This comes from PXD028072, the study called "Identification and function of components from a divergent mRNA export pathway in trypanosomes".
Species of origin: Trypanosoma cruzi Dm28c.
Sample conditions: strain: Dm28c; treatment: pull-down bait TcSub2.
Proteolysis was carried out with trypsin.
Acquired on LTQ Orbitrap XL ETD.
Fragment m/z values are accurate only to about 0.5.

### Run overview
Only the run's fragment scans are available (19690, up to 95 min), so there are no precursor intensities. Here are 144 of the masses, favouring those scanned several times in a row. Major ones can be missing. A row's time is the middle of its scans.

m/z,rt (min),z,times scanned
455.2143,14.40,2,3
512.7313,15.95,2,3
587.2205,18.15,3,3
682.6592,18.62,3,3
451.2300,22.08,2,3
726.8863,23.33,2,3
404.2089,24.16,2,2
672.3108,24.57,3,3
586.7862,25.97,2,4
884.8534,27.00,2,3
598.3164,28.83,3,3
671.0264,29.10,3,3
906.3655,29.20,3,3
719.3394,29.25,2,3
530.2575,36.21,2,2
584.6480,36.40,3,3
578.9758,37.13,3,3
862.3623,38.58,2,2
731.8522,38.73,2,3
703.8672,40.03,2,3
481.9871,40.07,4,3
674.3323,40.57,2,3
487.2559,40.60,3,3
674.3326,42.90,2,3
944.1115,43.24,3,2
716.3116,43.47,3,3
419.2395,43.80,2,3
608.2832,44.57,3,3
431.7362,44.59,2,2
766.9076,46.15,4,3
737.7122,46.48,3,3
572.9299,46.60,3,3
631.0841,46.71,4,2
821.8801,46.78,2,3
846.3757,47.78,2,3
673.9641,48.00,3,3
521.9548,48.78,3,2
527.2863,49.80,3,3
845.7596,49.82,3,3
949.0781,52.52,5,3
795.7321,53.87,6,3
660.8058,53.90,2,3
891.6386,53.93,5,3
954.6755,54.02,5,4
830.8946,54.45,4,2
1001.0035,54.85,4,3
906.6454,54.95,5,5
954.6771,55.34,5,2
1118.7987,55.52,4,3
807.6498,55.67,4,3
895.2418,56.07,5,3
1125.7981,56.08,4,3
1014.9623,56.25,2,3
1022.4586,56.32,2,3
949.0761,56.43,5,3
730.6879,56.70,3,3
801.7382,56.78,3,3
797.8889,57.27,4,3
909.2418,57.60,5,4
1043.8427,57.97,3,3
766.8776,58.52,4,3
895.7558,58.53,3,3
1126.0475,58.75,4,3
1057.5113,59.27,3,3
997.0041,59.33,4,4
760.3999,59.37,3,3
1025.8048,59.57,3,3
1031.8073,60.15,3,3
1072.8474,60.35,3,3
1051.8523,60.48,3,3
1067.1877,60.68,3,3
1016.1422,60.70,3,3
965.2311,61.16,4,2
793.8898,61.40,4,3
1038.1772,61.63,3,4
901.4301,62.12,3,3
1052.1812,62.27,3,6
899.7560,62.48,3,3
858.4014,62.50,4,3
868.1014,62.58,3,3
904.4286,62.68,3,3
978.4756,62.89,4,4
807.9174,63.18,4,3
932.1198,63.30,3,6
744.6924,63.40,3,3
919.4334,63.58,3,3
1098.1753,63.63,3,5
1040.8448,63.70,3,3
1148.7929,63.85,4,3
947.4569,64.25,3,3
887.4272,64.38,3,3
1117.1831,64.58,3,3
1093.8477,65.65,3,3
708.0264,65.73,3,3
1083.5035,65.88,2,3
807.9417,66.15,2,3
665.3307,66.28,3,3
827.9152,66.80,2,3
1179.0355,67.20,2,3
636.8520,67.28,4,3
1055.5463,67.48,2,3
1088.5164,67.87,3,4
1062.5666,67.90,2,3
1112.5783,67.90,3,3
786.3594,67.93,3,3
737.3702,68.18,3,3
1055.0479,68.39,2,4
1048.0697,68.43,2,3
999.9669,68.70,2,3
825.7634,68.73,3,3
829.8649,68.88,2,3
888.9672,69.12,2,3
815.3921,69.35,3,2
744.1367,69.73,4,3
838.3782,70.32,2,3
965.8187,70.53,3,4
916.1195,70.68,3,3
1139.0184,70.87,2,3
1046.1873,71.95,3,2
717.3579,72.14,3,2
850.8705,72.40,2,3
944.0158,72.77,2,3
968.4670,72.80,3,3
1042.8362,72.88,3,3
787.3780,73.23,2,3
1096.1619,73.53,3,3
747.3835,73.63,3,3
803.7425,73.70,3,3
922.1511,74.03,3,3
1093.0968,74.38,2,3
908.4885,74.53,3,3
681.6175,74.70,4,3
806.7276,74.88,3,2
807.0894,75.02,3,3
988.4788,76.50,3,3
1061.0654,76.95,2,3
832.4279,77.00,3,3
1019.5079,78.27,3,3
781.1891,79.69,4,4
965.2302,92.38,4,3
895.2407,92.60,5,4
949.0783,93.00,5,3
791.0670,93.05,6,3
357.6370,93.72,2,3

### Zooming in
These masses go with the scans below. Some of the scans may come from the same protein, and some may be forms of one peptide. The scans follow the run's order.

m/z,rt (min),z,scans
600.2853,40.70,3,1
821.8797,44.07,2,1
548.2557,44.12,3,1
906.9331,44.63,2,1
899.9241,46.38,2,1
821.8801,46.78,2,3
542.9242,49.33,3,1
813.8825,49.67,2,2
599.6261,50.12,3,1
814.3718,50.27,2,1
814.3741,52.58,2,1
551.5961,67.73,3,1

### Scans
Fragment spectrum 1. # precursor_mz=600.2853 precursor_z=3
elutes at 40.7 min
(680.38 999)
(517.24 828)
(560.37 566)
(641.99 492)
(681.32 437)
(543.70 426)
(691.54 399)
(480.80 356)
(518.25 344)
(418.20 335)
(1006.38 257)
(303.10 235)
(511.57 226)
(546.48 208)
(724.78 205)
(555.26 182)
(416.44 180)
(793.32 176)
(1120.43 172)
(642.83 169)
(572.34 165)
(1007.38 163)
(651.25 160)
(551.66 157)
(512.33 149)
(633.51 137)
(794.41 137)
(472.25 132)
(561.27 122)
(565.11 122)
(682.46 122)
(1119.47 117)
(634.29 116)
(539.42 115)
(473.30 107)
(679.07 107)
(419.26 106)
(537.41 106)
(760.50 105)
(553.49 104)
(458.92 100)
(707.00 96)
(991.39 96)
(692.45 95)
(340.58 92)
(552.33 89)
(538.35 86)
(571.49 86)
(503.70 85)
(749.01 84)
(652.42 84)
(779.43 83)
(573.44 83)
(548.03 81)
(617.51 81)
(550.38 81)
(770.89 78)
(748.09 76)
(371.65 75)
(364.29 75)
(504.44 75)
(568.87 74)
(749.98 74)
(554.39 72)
Rank 1: KFM(+15.99)NNPT(+27.99)EIYVDQR
Confidence: 0.55
Also possible: (+27.99)-KFM(+15.99)NNPTEIYVDQR 0.15; K(+27.99)FM(+15.99)NNPTEIYVDQR 0.05
The fragments leave the site open.
From: RNA helicase (TCDM_04204, V5B1V6), if the peptide is right
Fragment matches, assuming the first:
(680.38 999) y5
(517.24 828) y4
(560.37 566) b9²⁺
(641.99 492) b10²⁺
(681.32 437) y5+i
(543.70 426) n/a
(691.54 399) b11²⁺
(480.80 356) n/a
(518.25 344) y4+i
(418.20 335) y3
(1006.38 257) b8
(303.10 235) y2
(511.57 226) n/a
(546.48 208) n/a
(724.78 205) n/a
(555.26 182) n/a
(416.44 180) n/a
(793.32 176) y6
(1120.43 172) n/a
(642.83 169) n/a
(572.34 165) n/a
(1007.38 163) b8+i
(651.25 160) b5
(551.66 157) n/a
(512.33 149) n/a
(633.51 137) n/a
(794.41 137) n/a
(472.25 132) n/a
(561.27 122) n/a
(565.11 122) n/a
(682.46 122) n/a
(1119.47 117) b9
(634.29 116) n/a
(539.42 115) n/a
(473.30 107) n/a
(679.07 107) n/a
(419.26 106) y3+i
(537.41 106) n/a
(760.50 105) n/a
(553.49 104) n/a
(458.92 100) n/a
(707.00 96) n/a
(991.39 96) n/a
(692.45 95) n/a
(340.58 92) n/a
(552.33 89) n/a
(538.35 86) n/a
(571.49 86) n/a
(503.70 85) b8²⁺
(749.01 84) b12²⁺
(652.42 84) b5+i
(779.43 83) n/a
(573.44 83) n/a
(548.03 81) n/a
(617.51 81) n/a
(550.38 81) n/a
(770.89 78) n/a
(748.09 76) n/a
(371.65 75) n/a
(364.29 75) n/a
(504.44 75) n/a
(568.87 74) n/a
(749.98 74) n/a
(554.39 72) n/a

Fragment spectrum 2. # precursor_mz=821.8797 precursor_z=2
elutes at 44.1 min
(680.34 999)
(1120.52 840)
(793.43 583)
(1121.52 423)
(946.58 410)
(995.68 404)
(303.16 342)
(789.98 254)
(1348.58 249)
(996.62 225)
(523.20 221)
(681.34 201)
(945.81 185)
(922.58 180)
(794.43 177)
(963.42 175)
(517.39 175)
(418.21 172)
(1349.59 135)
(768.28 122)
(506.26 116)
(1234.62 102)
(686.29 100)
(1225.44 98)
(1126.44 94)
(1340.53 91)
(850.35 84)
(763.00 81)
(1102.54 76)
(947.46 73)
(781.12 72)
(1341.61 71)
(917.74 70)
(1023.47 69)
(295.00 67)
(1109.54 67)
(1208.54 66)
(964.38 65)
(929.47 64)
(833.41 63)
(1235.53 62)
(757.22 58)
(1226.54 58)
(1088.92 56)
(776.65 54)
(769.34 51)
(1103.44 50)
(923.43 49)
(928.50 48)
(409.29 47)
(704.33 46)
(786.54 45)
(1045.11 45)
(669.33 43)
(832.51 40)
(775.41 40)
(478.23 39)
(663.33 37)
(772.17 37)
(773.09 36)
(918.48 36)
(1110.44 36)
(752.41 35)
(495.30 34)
Rank 1: FM(+15.99)NNPTEIYVDQR
Confidence: 0.99
From: RNA helicase (TCDM_04204, V5B1V6)
Fragment matches:
(680.34 999) y5
(1120.52 840) y9
(793.43 583) y6
(1121.52 423) y9+i
(946.58 410) n/a
(995.68 404) n/a
(303.16 342) y2
(789.98 254) n/a
(1348.58 249) y11
(996.62 225) n/a
(523.20 221) b4
(681.34 201) y5+i
(945.81 185) n/a
(922.58 180) y7
(794.43 177) y6+i
(963.42 175) b8
(517.39 175) y4
(418.21 172) y3
(1349.59 135) y11+i
(768.28 122) n/a
(506.26 116) b4-NH3
(1234.62 102) y10
(686.29 100) n/a
(1225.44 98) b10
(1126.44 94) b9
(1340.53 91) b11
(850.35 84) b7
(763.00 81) n/a
(1102.54 76) y9-H2O
(947.46 73) n/a
(781.12 72) n/a
(1341.61 71) b11+i
(917.74 70) n/a
(1023.47 69) y8
(295.00 67) b2
(1109.54 67) b9-NH3
(1208.54 66) b10-NH3
(964.38 65) b8+i
(929.47 64) n/a
(833.41 63) b7-NH3
(1235.53 62) y10+i
(757.22 58) n/a
(1226.54 58) b10+i
(1088.92 56) n/a
(776.65 54) n/a
(769.34 51) n/a
(1103.44 50) n/a
(923.43 49) y7+i
(928.50 48) n/a
(409.29 47) b3
(704.33 46) b6-NH3
(786.54 45) n/a
(1045.11 45) n/a
(669.33 43) n/a
(832.51 40) n/a
(775.41 40) y6-H2O
(478.23 39) n/a
(663.33 37) y5-NH3
(772.17 37) n/a
(773.09 36) n/a
(918.48 36) n/a
(1110.44 36) b9-NH3+i
(752.41 35) n/a
(495.30 34) a4

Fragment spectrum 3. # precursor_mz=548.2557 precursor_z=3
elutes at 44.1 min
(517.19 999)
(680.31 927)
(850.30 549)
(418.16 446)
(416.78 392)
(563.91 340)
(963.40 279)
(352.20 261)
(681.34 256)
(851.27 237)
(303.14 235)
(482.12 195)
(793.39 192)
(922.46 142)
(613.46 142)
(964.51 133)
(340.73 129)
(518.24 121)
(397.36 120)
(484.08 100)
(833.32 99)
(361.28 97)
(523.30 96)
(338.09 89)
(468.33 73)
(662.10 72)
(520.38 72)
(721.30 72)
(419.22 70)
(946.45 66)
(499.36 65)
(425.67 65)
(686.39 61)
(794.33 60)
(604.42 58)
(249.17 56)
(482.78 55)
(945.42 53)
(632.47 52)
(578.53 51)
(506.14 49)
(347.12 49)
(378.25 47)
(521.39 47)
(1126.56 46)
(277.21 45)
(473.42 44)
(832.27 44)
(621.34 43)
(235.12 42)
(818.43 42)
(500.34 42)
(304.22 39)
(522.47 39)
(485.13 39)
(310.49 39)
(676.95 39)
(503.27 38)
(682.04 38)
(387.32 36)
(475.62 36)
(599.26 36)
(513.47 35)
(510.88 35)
The same neutral mass as scan 2, at another charge and at about the same time. The peaks in common include that scan's b8, b9, y2, y3, y4, y5, y6 and y7.
Rank 1: FM(+15.99)NNPTEIYVDQR
Confidence: 0.99
From: RNA helicase (TCDM_04204, V5B1V6)
Fragment matches:
(517.19 999) y4
(680.31 927) y5
(850.30 549) b7
(418.16 446) y3
(416.78 392) b7-H2O²⁺
(563.91 340) b9²⁺
(963.40 279) b8
(352.20 261) b6-H2O²⁺
(681.34 256) y5+i
(851.27 237) b7+i
(303.14 235) y2
(482.12 195) b8²⁺
(793.39 192) y6
(922.46 142) y7
(613.46 142) b10²⁺
(964.51 133) b8+i
(340.73 129) y5²⁺
(518.24 121) y4+i
(397.36 120) y6²⁺
(484.08 100) n/a
(833.32 99) b7-NH3
(361.28 97) b6²⁺
(523.30 96) b4
(338.09 89) n/a
(468.33 73) n/a
(662.10 72) n/a
(520.38 72) n/a
(721.30 72) b6
(419.22 70) y3+i
(946.45 66) n/a
(499.36 65) n/a
(425.67 65) b7²⁺
(686.39 61) n/a
(794.33 60) y6+i
(604.42 58) n/a
(249.17 56) n/a
(482.78 55) n/a
(945.42 53) b8-H2O
(632.47 52) n/a
(578.53 51) n/a
(506.14 49) b4-NH3
(347.12 49) n/a
(378.25 47) n/a
(521.39 47) n/a
(1126.56 46) b9
(277.21 45) n/a
(473.42 44) n/a
(832.27 44) b7-H2O
(621.34 43) n/a
(235.12 42) n/a
(818.43 42) n/a
(500.34 42) n/a
(304.22 39) n/a
(522.47 39) n/a
(485.13 39) n/a
(310.49 39) n/a
(676.95 39) n/a
(503.27 38) n/a
(682.04 38) n/a
(387.32 36) n/a
(475.62 36) n/a
(599.26 36) n/a
(513.47 35) n/a
(510.88 35) n/a

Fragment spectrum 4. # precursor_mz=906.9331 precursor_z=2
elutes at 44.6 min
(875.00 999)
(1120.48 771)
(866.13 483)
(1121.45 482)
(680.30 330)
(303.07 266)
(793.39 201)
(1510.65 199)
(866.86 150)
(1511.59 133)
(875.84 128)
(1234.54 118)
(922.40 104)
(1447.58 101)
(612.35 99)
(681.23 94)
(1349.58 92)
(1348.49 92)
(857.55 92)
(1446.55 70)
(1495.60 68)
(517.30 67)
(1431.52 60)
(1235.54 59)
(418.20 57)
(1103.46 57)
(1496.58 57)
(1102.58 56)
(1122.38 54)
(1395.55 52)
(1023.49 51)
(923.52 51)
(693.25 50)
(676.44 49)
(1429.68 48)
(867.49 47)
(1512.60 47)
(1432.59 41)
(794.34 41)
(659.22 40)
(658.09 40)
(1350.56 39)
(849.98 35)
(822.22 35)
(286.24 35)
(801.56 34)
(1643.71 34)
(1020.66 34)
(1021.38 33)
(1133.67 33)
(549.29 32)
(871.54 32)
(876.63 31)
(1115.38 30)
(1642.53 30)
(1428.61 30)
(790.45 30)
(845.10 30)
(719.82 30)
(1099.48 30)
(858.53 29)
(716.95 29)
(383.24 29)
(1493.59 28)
Against scan 3, this peptide measures about 170.11 Da heavier. Shared peaks include scan 3's y2, y3, y4, y5, y6 and y7. Moved by the same mass: scan 3's b4 to 693.25 (b5 here).
Rank 1: (+42.01)-KFM(+15.99)NNPTEIYVDQR
Confidence: 0.90
From: RNA helicase (TCDM_04204, V5B1V6)
Fragment matches:
(875.00 999) n/a
(1120.48 771) y9
(866.13 483) n/a
(1121.45 482) y9+i
(680.30 330) y5
(303.07 266) y2
(793.39 201) y6
(1510.65 199) b12
(866.86 150) n/a
(1511.59 133) b12+i
(875.84 128) n/a
(1234.54 118) y10
(922.40 104) y7
(1447.58 101) n/a
(612.35 99) n/a
(681.23 94) y5+i
(1349.58 92) y11+i
(1348.49 92) y11
(857.55 92) n/a
(1446.55 70) n/a
(1495.60 68) y12
(517.30 67) y4
(1431.52 60) n/a
(1235.54 59) y10+i
(418.20 57) y3
(1103.46 57) y9-NH3
(1496.58 57) y12+i
(1102.58 56) y9-H2O
(1122.38 54) n/a
(1395.55 52) b11
(1023.49 51) y8
(923.52 51) y7+i
(693.25 50) b5
(676.44 49) n/a
(1429.68 48) n/a
(867.49 47) n/a
(1512.60 47) n/a
(1432.59 41) n/a
(794.34 41) y6+i
(659.22 40) n/a
(658.09 40) n/a
(1350.56 39) n/a
(849.98 35) n/a
(822.22 35) n/a
(286.24 35) n/a
(801.56 34) n/a
(1643.71 34) n/a
(1020.66 34) n/a
(1021.38 33) n/a
(1133.67 33) n/a
(549.29 32) n/a
(871.54 32) n/a
(876.63 31) n/a
(1115.38 30) b9-H2O
(1642.53 30) n/a
(1428.61 30) n/a
(790.45 30) n/a
(845.10 30) n/a
(719.82 30) n/a
(1099.48 30) n/a
(858.53 29) n/a
(716.95 29) n/a
(383.24 29) n/a
(1493.59 28) b12-NH3

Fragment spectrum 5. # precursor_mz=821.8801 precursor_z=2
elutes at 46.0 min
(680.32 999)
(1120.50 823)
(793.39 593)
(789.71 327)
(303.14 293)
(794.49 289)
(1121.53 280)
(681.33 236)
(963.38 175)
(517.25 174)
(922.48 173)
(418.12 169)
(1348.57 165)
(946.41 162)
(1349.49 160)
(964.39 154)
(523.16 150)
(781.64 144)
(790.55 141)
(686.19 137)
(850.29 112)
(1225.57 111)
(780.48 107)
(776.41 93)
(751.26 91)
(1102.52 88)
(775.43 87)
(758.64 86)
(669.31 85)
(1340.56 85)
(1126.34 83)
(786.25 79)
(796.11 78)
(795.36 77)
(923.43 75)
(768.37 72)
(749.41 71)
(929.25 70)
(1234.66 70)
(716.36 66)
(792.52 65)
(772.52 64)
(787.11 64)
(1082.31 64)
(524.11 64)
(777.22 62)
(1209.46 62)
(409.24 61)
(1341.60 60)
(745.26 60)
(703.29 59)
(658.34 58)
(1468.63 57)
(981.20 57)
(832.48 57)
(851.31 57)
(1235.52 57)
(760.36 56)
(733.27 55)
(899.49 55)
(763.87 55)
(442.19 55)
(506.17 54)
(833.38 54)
Same neutral mass as scan 3, in a different charge state, but 2 min later. Recurring here: that scan's b8, b9, y2, y3, y4, y5, y6 and y7.
Rank 1: FM(+15.99)NNPTEIYVDQR
Confidence: 0.99
From: RNA helicase (TCDM_04204, V5B1V6)
Fragment matches:
(680.32 999) y5
(1120.50 823) y9
(793.39 593) y6
(789.71 327) n/a
(303.14 293) y2
(794.49 289) y6+i
(1121.53 280) y9+i
(681.33 236) y5+i
(963.38 175) b8
(517.25 174) y4
(922.48 173) y7
(418.12 169) y3
(1348.57 165) y11
(946.41 162) b8-NH3
(1349.49 160) y11+i
(964.39 154) n/a
(523.16 150) b4
(781.64 144) n/a
(790.55 141) n/a
(686.19 137) n/a
(850.29 112) b7
(1225.57 111) b10
(780.48 107) n/a
(776.41 93) y6-NH3
(751.26 91) n/a
(1102.52 88) y9-H2O
(775.43 87) y6-H2O
(758.64 86) n/a
(669.31 85) n/a
(1340.56 85) b11
(1126.34 83) b9
(786.25 79) n/a
(796.11 78) n/a
(795.36 77) n/a
(923.43 75) y7+i
(768.37 72) n/a
(749.41 71) n/a
(929.25 70) n/a
(1234.66 70) y10
(716.36 66) n/a
(792.52 65) n/a
(772.52 64) n/a
(787.11 64) n/a
(1082.31 64) n/a
(524.11 64) b4+i
(777.22 62) n/a
(1209.46 62) n/a
(409.24 61) b3
(1341.60 60) b11+i
(745.26 60) n/a
(703.29 59) b6-H2O
(658.34 58) n/a
(1468.63 57) b12
(981.20 57) n/a
(832.48 57) n/a
(851.31 57) b7+i
(1235.52 57) y10+i
(760.36 56) n/a
(733.27 55) n/a
(899.49 55) n/a
(763.87 55) n/a
(442.19 55) n/a
(506.17 54) b4-NH3
(833.38 54) n/a

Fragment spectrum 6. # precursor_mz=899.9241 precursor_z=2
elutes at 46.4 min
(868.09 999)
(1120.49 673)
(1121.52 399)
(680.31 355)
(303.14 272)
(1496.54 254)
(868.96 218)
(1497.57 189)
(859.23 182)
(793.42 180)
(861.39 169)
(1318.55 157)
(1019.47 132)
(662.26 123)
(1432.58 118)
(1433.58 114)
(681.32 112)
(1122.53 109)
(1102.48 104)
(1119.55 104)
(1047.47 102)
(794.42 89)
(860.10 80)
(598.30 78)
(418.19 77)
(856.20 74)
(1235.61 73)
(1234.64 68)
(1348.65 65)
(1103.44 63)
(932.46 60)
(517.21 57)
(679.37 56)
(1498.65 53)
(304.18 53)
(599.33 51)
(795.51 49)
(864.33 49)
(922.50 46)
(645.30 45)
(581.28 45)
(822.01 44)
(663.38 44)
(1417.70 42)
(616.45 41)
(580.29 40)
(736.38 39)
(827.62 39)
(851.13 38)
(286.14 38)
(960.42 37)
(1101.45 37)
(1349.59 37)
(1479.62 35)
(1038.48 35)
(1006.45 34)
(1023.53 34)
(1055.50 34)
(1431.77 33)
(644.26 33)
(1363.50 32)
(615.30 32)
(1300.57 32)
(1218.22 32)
Against scan 4, the neutral mass is about 14.02 Da lighter. Shared peaks include scan 4's y4, y5, y6, y7, y8, y9, y10 and y11. Moved by the same mass: scan 4's b5 to 679.37, b12 to 1496.54.
Rank 1: (+27.99)-KFM(+15.99)NNPTEIYVDQR
Confidence: 0.90
From: RNA helicase (TCDM_04204, V5B1V6)
Fragment matches:
(868.09 999) n/a
(1120.49 673) y9
(1121.52 399) y9+i
(680.31 355) y5
(303.14 272) y2
(1496.54 254) b12
(868.96 218) n/a
(1497.57 189) b12+i
(859.23 182) b7-H2O
(793.42 180) y6
(861.39 169) n/a
(1318.55 157) n/a
(1019.47 132) n/a
(662.26 123) b5-NH3 or y5-H2O
(1432.58 118) n/a
(1433.58 114) n/a
(681.32 112) y5+i
(1122.53 109) n/a
(1102.48 104) b9-NH3 or y9-H2O
(1119.55 104) b9
(1047.47 102) n/a
(794.42 89) y6+i
(860.10 80) b7-H2O+i
(598.30 78) n/a
(418.19 77) y3
(856.20 74) n/a
(1235.61 73) n/a
(1234.64 68) y10
(1348.65 65) y11
(1103.44 63) n/a
(932.46 60) n/a
(517.21 57) y4
(679.37 56) b5
(1498.65 53) n/a
(304.18 53) b2
(599.33 51) n/a
(795.51 49) n/a
(864.33 49) n/a
(922.50 46) y7
(645.30 45) n/a
(581.28 45) n/a
(822.01 44) y13²⁺
(663.38 44) n/a
(1417.70 42) n/a
(616.45 41) n/a
(580.29 40) n/a
(736.38 39) n/a
(827.62 39) n/a
(851.13 38) n/a
(286.14 38) n/a
(960.42 37) n/a
(1101.45 37) b9-H2O
(1349.59 37) y11+i
(1479.62 35) b12-NH3
(1038.48 35) n/a
(1006.45 34) n/a
(1023.53 34) y8
(1055.50 34) n/a
(1431.77 33) n/a
(644.26 33) n/a
(1363.50 32) n/a
(615.30 32) n/a
(1300.57 32) n/a
(1218.22 32) n/a

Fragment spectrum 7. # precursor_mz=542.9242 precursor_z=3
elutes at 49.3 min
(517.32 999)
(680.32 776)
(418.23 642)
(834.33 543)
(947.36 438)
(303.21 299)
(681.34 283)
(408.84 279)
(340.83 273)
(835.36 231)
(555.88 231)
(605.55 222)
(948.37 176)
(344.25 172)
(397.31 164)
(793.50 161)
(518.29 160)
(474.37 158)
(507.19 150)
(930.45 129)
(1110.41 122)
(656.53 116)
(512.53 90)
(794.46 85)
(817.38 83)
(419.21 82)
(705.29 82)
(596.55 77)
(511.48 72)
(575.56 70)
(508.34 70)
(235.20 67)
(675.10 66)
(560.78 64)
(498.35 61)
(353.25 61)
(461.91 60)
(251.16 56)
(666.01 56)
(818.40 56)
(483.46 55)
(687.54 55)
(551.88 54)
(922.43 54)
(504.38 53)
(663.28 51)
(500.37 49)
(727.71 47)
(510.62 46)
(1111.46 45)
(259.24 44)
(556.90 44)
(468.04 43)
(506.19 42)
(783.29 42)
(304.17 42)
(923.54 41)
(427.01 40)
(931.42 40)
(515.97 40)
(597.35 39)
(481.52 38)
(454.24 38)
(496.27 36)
Relative to scan 2, this peptide measures about 15.99 Da lighter. Shared peaks include that scan's y2, y3, y4, y5, y6 and y7. Shifted by that mass: that scan's b4 to 507.19, b7 to 834.33, b8 to 947.36, b9 to 1110.41.
Rank 1: FMNNPTEIYVDQR
Confidence: 0.99
From: RNA helicase (TCDM_04204, V5B1V6)
Fragment matches:
(517.32 999) y4
(680.32 776) y5
(418.23 642) y3
(834.33 543) b7
(947.36 438) b8
(303.21 299) y2
(681.34 283) y5+i
(408.84 279) b7-H2O²⁺
(340.83 273) y5²⁺
(835.36 231) b7+i
(555.88 231) b9²⁺
(605.55 222) b10²⁺
(948.37 176) b8+i
(344.25 172) b6-H2O²⁺
(397.31 164) y6²⁺
(793.50 161) y6
(518.29 160) y4+i
(474.37 158) b8²⁺
(507.19 150) b4
(930.45 129) n/a
(1110.41 122) b9
(656.53 116) n/a
(512.53 90) y8²⁺
(794.46 85) y6+i
(817.38 83) n/a
(419.21 82) y3+i
(705.29 82) b6
(596.55 77) n/a
(511.48 72) n/a
(575.56 70) n/a
(508.34 70) n/a
(235.20 67) n/a
(675.10 66) n/a
(560.78 64) y9²⁺
(498.35 61) n/a
(353.25 61) b6²⁺
(461.91 60) y7²⁺
(251.16 56) a2
(666.01 56) n/a
(818.40 56) n/a
(483.46 55) n/a
(687.54 55) n/a
(551.88 54) n/a
(922.43 54) y7
(504.38 53) n/a
(663.28 51) n/a
(500.37 49) n/a
(727.71 47) n/a
(510.62 46) n/a
(1111.46 45) b9+i
(259.24 44) y4²⁺
(556.90 44) n/a
(468.04 43) n/a
(506.19 42) n/a
(783.29 42) n/a
(304.17 42) n/a
(923.54 41) n/a
(427.01 40) n/a
(931.42 40) n/a
(515.97 40) n/a
(597.35 39) n/a
(481.52 38) n/a
(454.24 38) n/a
(496.27 36) n/a

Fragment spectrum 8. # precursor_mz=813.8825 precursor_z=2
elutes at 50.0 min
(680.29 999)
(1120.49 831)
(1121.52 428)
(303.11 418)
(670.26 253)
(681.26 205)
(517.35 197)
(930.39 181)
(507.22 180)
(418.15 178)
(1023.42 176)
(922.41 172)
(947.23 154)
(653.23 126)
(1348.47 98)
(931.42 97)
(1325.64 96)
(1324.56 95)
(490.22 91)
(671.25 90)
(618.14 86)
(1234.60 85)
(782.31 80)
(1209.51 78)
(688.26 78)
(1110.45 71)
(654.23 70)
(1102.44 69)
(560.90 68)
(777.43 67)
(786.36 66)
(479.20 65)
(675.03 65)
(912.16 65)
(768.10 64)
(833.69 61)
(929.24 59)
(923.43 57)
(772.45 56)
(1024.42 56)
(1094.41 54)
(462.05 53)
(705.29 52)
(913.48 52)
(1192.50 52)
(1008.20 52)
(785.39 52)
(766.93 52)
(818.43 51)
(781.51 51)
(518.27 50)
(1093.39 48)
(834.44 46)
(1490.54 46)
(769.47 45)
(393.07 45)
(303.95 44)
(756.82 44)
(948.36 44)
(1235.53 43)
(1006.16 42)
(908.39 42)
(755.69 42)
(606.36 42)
Same neutral mass as scan 7, at another charge. The peaks in common include scan 7's b6, b9, y2, y3, y4, y5, y7 and y9²⁺.
Rank 1: FMNNPTEIYVDQR
Confidence: 0.99
From: RNA helicase (TCDM_04204, V5B1V6)
Fragment matches:
(680.29 999) y5
(1120.49 831) y9
(1121.52 428) y9+i
(303.11 418) y2
(670.26 253) n/a
(681.26 205) y5+i
(517.35 197) y4
(930.39 181) b8-NH3
(507.22 180) b4
(418.15 178) y3
(1023.42 176) y8
(922.41 172) y7
(947.23 154) n/a
(653.23 126) n/a
(1348.47 98) y11
(931.42 97) b8-NH3+i
(1325.64 96) b11+i
(1324.56 95) b11
(490.22 91) b4-NH3
(671.25 90) n/a
(618.14 86) y10²⁺
(1234.60 85) y10
(782.31 80) n/a
(1209.51 78) b10
(688.26 78) b6-NH3
(1110.45 71) b9
(654.23 70) n/a
(1102.44 69) y9-H2O
(560.90 68) y9²⁺
(777.43 67) n/a
(786.36 66) n/a
(479.20 65) a4
(675.03 65) n/a
(912.16 65) n/a
(768.10 64) n/a
(833.69 61) n/a
(929.24 59) n/a
(923.43 57) y7+i
(772.45 56) n/a
(1024.42 56) y8+i
(1094.41 54) n/a
(462.05 53) n/a
(705.29 52) b6
(913.48 52) n/a
(1192.50 52) b10-NH3
(1008.20 52) n/a
(785.39 52) n/a
(766.93 52) n/a
(818.43 51) n/a
(781.51 51) n/a
(518.27 50) y4+i
(1093.39 48) b9-NH3
(834.44 46) n/a
(1490.54 46) n/a
(769.47 45) n/a
(393.07 45) b3
(303.95 44) n/a
(756.82 44) n/a
(948.36 44) n/a
(1235.53 43) y10+i
(1006.16 42) n/a
(908.39 42) n/a
(755.69 42) n/a
(606.36 42) n/a

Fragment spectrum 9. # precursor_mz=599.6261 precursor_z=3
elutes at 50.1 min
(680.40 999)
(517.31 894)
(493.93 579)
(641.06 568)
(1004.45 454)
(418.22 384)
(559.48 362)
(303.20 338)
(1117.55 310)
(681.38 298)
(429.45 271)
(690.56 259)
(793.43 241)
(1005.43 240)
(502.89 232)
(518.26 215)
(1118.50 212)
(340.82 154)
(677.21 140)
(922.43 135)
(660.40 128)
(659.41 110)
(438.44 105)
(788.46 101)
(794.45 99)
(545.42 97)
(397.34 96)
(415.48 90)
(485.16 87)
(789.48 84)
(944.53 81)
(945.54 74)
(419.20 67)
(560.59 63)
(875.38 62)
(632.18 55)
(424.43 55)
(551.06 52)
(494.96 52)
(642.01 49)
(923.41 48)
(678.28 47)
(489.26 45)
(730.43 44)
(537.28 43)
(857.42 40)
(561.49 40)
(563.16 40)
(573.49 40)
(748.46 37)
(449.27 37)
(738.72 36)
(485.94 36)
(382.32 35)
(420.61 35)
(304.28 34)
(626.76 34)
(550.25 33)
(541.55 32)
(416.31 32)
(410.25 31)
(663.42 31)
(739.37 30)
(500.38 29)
Relative to scan 4, the neutral mass is about 16.00 Da lighter. Recurring here: that scan's y2, y3, y4, y5, y6 and y7. Shifted by that mass: scan 4's b5 to 677.21.
Rank 1: (+42.01)-KFMNNPTEIYVDQR
Confidence: 0.75
From: RNA helicase (TCDM_04204, V5B1V6), if the peptide is right
Fragment matches:
(680.40 999) y5
(517.31 894) y4
(493.93 579) b8-H2O²⁺
(641.06 568) b10²⁺
(1004.45 454) b8
(418.22 384) y3
(559.48 362) b9²⁺
(303.20 338) y2
(1117.55 310) b9
(681.38 298) y5+i
(429.45 271) b7-H2O²⁺
(690.56 259) b11²⁺
(793.43 241) y6
(1005.43 240) b8+i
(502.89 232) b8²⁺
(518.26 215) y4+i
(1118.50 212) b9+i
(340.82 154) y5²⁺
(677.21 140) b5
(922.43 135) y7
(660.40 128) n/a
(659.41 110) n/a
(438.44 105) b7²⁺
(788.46 101) n/a
(794.45 99) y6+i
(545.42 97) n/a
(397.34 96) y6²⁺
(415.48 90) n/a
(485.16 87) n/a
(789.48 84) n/a
(944.53 81) n/a
(945.54 74) n/a
(419.20 67) y3+i
(560.59 63) n/a
(875.38 62) b7
(632.18 55) n/a
(424.43 55) n/a
(551.06 52) n/a
(494.96 52) n/a
(642.01 49) n/a
(923.41 48) y7+i
(678.28 47) b5+i
(489.26 45) n/a
(730.43 44) n/a
(537.28 43) n/a
(857.42 40) b7-H2O
(561.49 40) n/a
(563.16 40) b4
(573.49 40) n/a
(748.46 37) n/a
(449.27 37) b3
(738.72 36) n/a
(485.94 36) n/a
(382.32 35) n/a
(420.61 35) n/a
(304.28 34) n/a
(626.76 34) n/a
(550.25 33) n/a
(541.55 32) n/a
(416.31 32) n/a
(410.25 31) n/a
(663.42 31) y5-NH3
(739.37 30) n/a
(500.38 29) n/a

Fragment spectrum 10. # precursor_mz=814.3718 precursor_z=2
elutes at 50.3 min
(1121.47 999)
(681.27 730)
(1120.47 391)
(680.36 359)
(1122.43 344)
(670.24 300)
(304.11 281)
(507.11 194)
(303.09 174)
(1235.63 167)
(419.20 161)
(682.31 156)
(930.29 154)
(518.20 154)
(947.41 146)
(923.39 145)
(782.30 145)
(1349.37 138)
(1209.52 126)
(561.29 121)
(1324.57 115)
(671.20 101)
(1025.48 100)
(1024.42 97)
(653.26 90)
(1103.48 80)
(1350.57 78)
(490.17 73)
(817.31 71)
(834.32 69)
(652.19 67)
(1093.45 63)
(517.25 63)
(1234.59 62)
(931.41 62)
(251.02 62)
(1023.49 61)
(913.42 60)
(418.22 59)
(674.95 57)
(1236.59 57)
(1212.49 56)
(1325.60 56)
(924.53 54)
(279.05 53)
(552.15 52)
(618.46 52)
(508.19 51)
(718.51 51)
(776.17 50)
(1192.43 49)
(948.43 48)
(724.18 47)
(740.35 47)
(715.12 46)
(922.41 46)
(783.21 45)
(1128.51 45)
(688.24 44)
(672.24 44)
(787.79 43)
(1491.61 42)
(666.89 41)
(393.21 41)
Compared with scan 7, this peptide measures about 0.98 Da heavier. The peaks in common include that scan's b4, b7 and b8.
Rank 1: FMNNPTEIYVDQ(+0.98)R
Confidence: 0.95
From: RNA helicase (TCDM_04204, V5B1V6)
Fragment matches:
(1121.47 999) y9
(681.27 730) y5
(1120.47 391) n/a
(680.36 359) n/a
(1122.43 344) y9+i
(670.24 300) n/a
(304.11 281) y2
(507.11 194) b4
(303.09 174) n/a
(1235.63 167) y10
(419.20 161) y3
(682.31 156) y5+i
(930.29 154) b8-NH3
(518.20 154) y4
(947.41 146) b8
(923.39 145) y7
(782.30 145) n/a
(1349.37 138) n/a
(1209.52 126) b10
(561.29 121) y9²⁺
(1324.57 115) b11
(671.20 101) n/a
(1025.48 100) n/a
(1024.42 97) y8
(653.26 90) n/a
(1103.48 80) y9-H2O
(1350.57 78) n/a
(490.17 73) b4-NH3
(817.31 71) b7-NH3
(834.32 69) b7
(652.19 67) n/a
(1093.45 63) b9-NH3
(517.25 63) n/a
(1234.59 62) n/a
(931.41 62) b8-NH3+i
(251.02 62) a2
(1023.49 61) n/a
(913.42 60) n/a
(418.22 59) n/a
(674.95 57) n/a
(1236.59 57) y10+i
(1212.49 56) n/a
(1325.60 56) b11+i
(924.53 54) y7+i
(279.05 53) b2
(552.15 52) n/a
(618.46 52) y10²⁺
(508.19 51) b4+i
(718.51 51) n/a
(776.17 50) n/a
(1192.43 49) b10-NH3
(948.43 48) b8+i
(724.18 47) n/a
(740.35 47) n/a
(715.12 46) n/a
(922.41 46) n/a
(783.21 45) n/a
(1128.51 45) n/a
(688.24 44) b6-NH3
(672.24 44) n/a
(787.79 43) n/a
(1491.61 42) n/a
(666.89 41) n/a
(393.21 41) b3

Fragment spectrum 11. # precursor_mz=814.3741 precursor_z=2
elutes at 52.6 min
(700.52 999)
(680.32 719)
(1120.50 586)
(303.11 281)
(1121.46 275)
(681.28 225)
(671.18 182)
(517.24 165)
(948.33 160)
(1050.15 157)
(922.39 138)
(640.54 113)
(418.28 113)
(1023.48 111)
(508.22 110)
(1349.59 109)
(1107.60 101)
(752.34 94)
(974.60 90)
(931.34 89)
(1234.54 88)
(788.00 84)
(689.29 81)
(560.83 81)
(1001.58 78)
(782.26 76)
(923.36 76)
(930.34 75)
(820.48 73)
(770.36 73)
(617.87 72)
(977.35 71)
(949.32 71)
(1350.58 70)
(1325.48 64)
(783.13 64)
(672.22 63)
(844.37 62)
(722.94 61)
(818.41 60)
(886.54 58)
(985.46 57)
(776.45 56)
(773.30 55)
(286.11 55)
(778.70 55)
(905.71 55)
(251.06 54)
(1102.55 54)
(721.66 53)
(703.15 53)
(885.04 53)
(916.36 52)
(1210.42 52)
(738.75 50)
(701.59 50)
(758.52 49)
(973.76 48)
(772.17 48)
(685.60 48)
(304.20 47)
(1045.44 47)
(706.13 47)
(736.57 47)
Against scan 7, the neutral mass is about 0.98 Da heavier. The peaks in common include scan 7's y2, y3, y4, y5, y7 and y9²⁺.
Rank 1: FMN(+0.98)NPTEIYVDQR
Confidence: 0.85
Also possible: FMNN(+0.98)PTEIYVDQR 0.10
The fragments leave the site open.
From: RNA helicase (TCDM_04204, V5B1V6)
Fragment matches, assuming the first:
(700.52 999) n/a
(680.32 719) y5
(1120.50 586) y9
(303.11 281) y2
(1121.46 275) y9+i
(681.28 225) y5+i
(671.18 182) n/a
(517.24 165) y4
(948.33 160) b8
(1050.15 157) n/a
(922.39 138) y7
(640.54 113) n/a
(418.28 113) y3
(1023.48 111) y8
(508.22 110) b4
(1349.59 109) y11
(1107.60 101) n/a
(752.34 94) n/a
(974.60 90) n/a
(931.34 89) b8-NH3
(1234.54 88) y10
(788.00 84) n/a
(689.29 81) b6-NH3
(560.83 81) y9²⁺
(1001.58 78) n/a
(782.26 76) n/a
(923.36 76) y7+i
(930.34 75) b8-H2O
(820.48 73) n/a
(770.36 73) n/a
(617.87 72) y10²⁺
(977.35 71) n/a
(949.32 71) b8+i
(1350.58 70) y11+i
(1325.48 64) b11
(783.13 64) n/a
(672.22 63) n/a
(844.37 62) n/a
(722.94 61) n/a
(818.41 60) b7-NH3
(886.54 58) n/a
(985.46 57) n/a
(776.45 56) y6-NH3
(773.30 55) n/a
(286.11 55) y2-NH3
(778.70 55) n/a
(905.71 55) n/a
(251.06 54) a2
(1102.55 54) y9-H2O
(721.66 53) n/a
(703.15 53) n/a
(885.04 53) n/a
(916.36 52) n/a
(1210.42 52) b10
(738.75 50) n/a
(701.59 50) n/a
(758.52 49) n/a
(973.76 48) n/a
(772.17 48) n/a
(685.60 48) n/a
(304.20 47) n/a
(1045.44 47) n/a
(706.13 47) b6
(736.57 47) n/a

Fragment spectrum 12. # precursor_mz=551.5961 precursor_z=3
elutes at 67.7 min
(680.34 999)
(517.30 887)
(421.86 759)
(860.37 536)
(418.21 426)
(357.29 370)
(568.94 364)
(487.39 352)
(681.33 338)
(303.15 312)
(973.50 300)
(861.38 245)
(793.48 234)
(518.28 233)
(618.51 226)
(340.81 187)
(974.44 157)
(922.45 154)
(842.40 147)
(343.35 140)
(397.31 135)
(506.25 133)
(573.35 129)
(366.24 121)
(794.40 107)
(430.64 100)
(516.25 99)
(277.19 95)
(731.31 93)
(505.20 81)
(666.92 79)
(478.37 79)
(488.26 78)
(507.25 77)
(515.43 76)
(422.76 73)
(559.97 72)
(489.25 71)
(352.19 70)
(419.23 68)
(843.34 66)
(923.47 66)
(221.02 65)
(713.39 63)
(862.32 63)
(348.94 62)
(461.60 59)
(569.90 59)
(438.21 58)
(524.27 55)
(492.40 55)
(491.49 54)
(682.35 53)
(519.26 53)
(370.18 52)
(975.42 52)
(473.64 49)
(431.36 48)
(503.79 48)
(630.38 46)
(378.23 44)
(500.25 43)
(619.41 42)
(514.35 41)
Rank 1: no confident match

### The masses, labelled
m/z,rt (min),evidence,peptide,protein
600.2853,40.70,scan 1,KFM(+15.99)NNPT(+27.99)EIYVDQR (uncertain),"RNA helicase (V5B1V6), if the peptide is right"
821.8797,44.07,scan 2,FM(+15.99)NNPTEIYVDQR,RNA helicase (V5B1V6)
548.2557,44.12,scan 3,FM(+15.99)NNPTEIYVDQR,RNA helicase (V5B1V6)
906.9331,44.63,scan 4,(+42.01)-KFM(+15.99)NNPTEIYVDQR,RNA helicase (V5B1V6)
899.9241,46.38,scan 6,(+27.99)-KFM(+15.99)NNPTEIYVDQR,RNA helicase (V5B1V6)
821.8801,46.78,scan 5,FM(+15.99)NNPTEIYVDQR,RNA helicase (V5B1V6)
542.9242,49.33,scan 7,FMNNPTEIYVDQR,RNA helicase (V5B1V6)
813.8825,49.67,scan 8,FMNNPTEIYVDQR,RNA helicase (V5B1V6)
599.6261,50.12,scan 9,(+42.01)-KFMNNPTEIYVDQR (uncertain),"RNA helicase (V5B1V6), if the peptide is right"
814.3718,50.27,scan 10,FMNNPTEIYVDQ(+0.98)R,RNA helicase (V5B1V6)
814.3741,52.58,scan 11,FMN(+0.98)NPTEIYVDQR (site uncertain),RNA helicase (V5B1V6)
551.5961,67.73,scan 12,not assigned,-

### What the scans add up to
- Scans 2, 3, 4, 5, 6, 7, 8, 10 and 11: 2 peptides of RNA helicase (TCDM_04204, V5B1V6). These scans cover residues 237-250 of its 436 residues. Scans 1 and 9 may belong here too.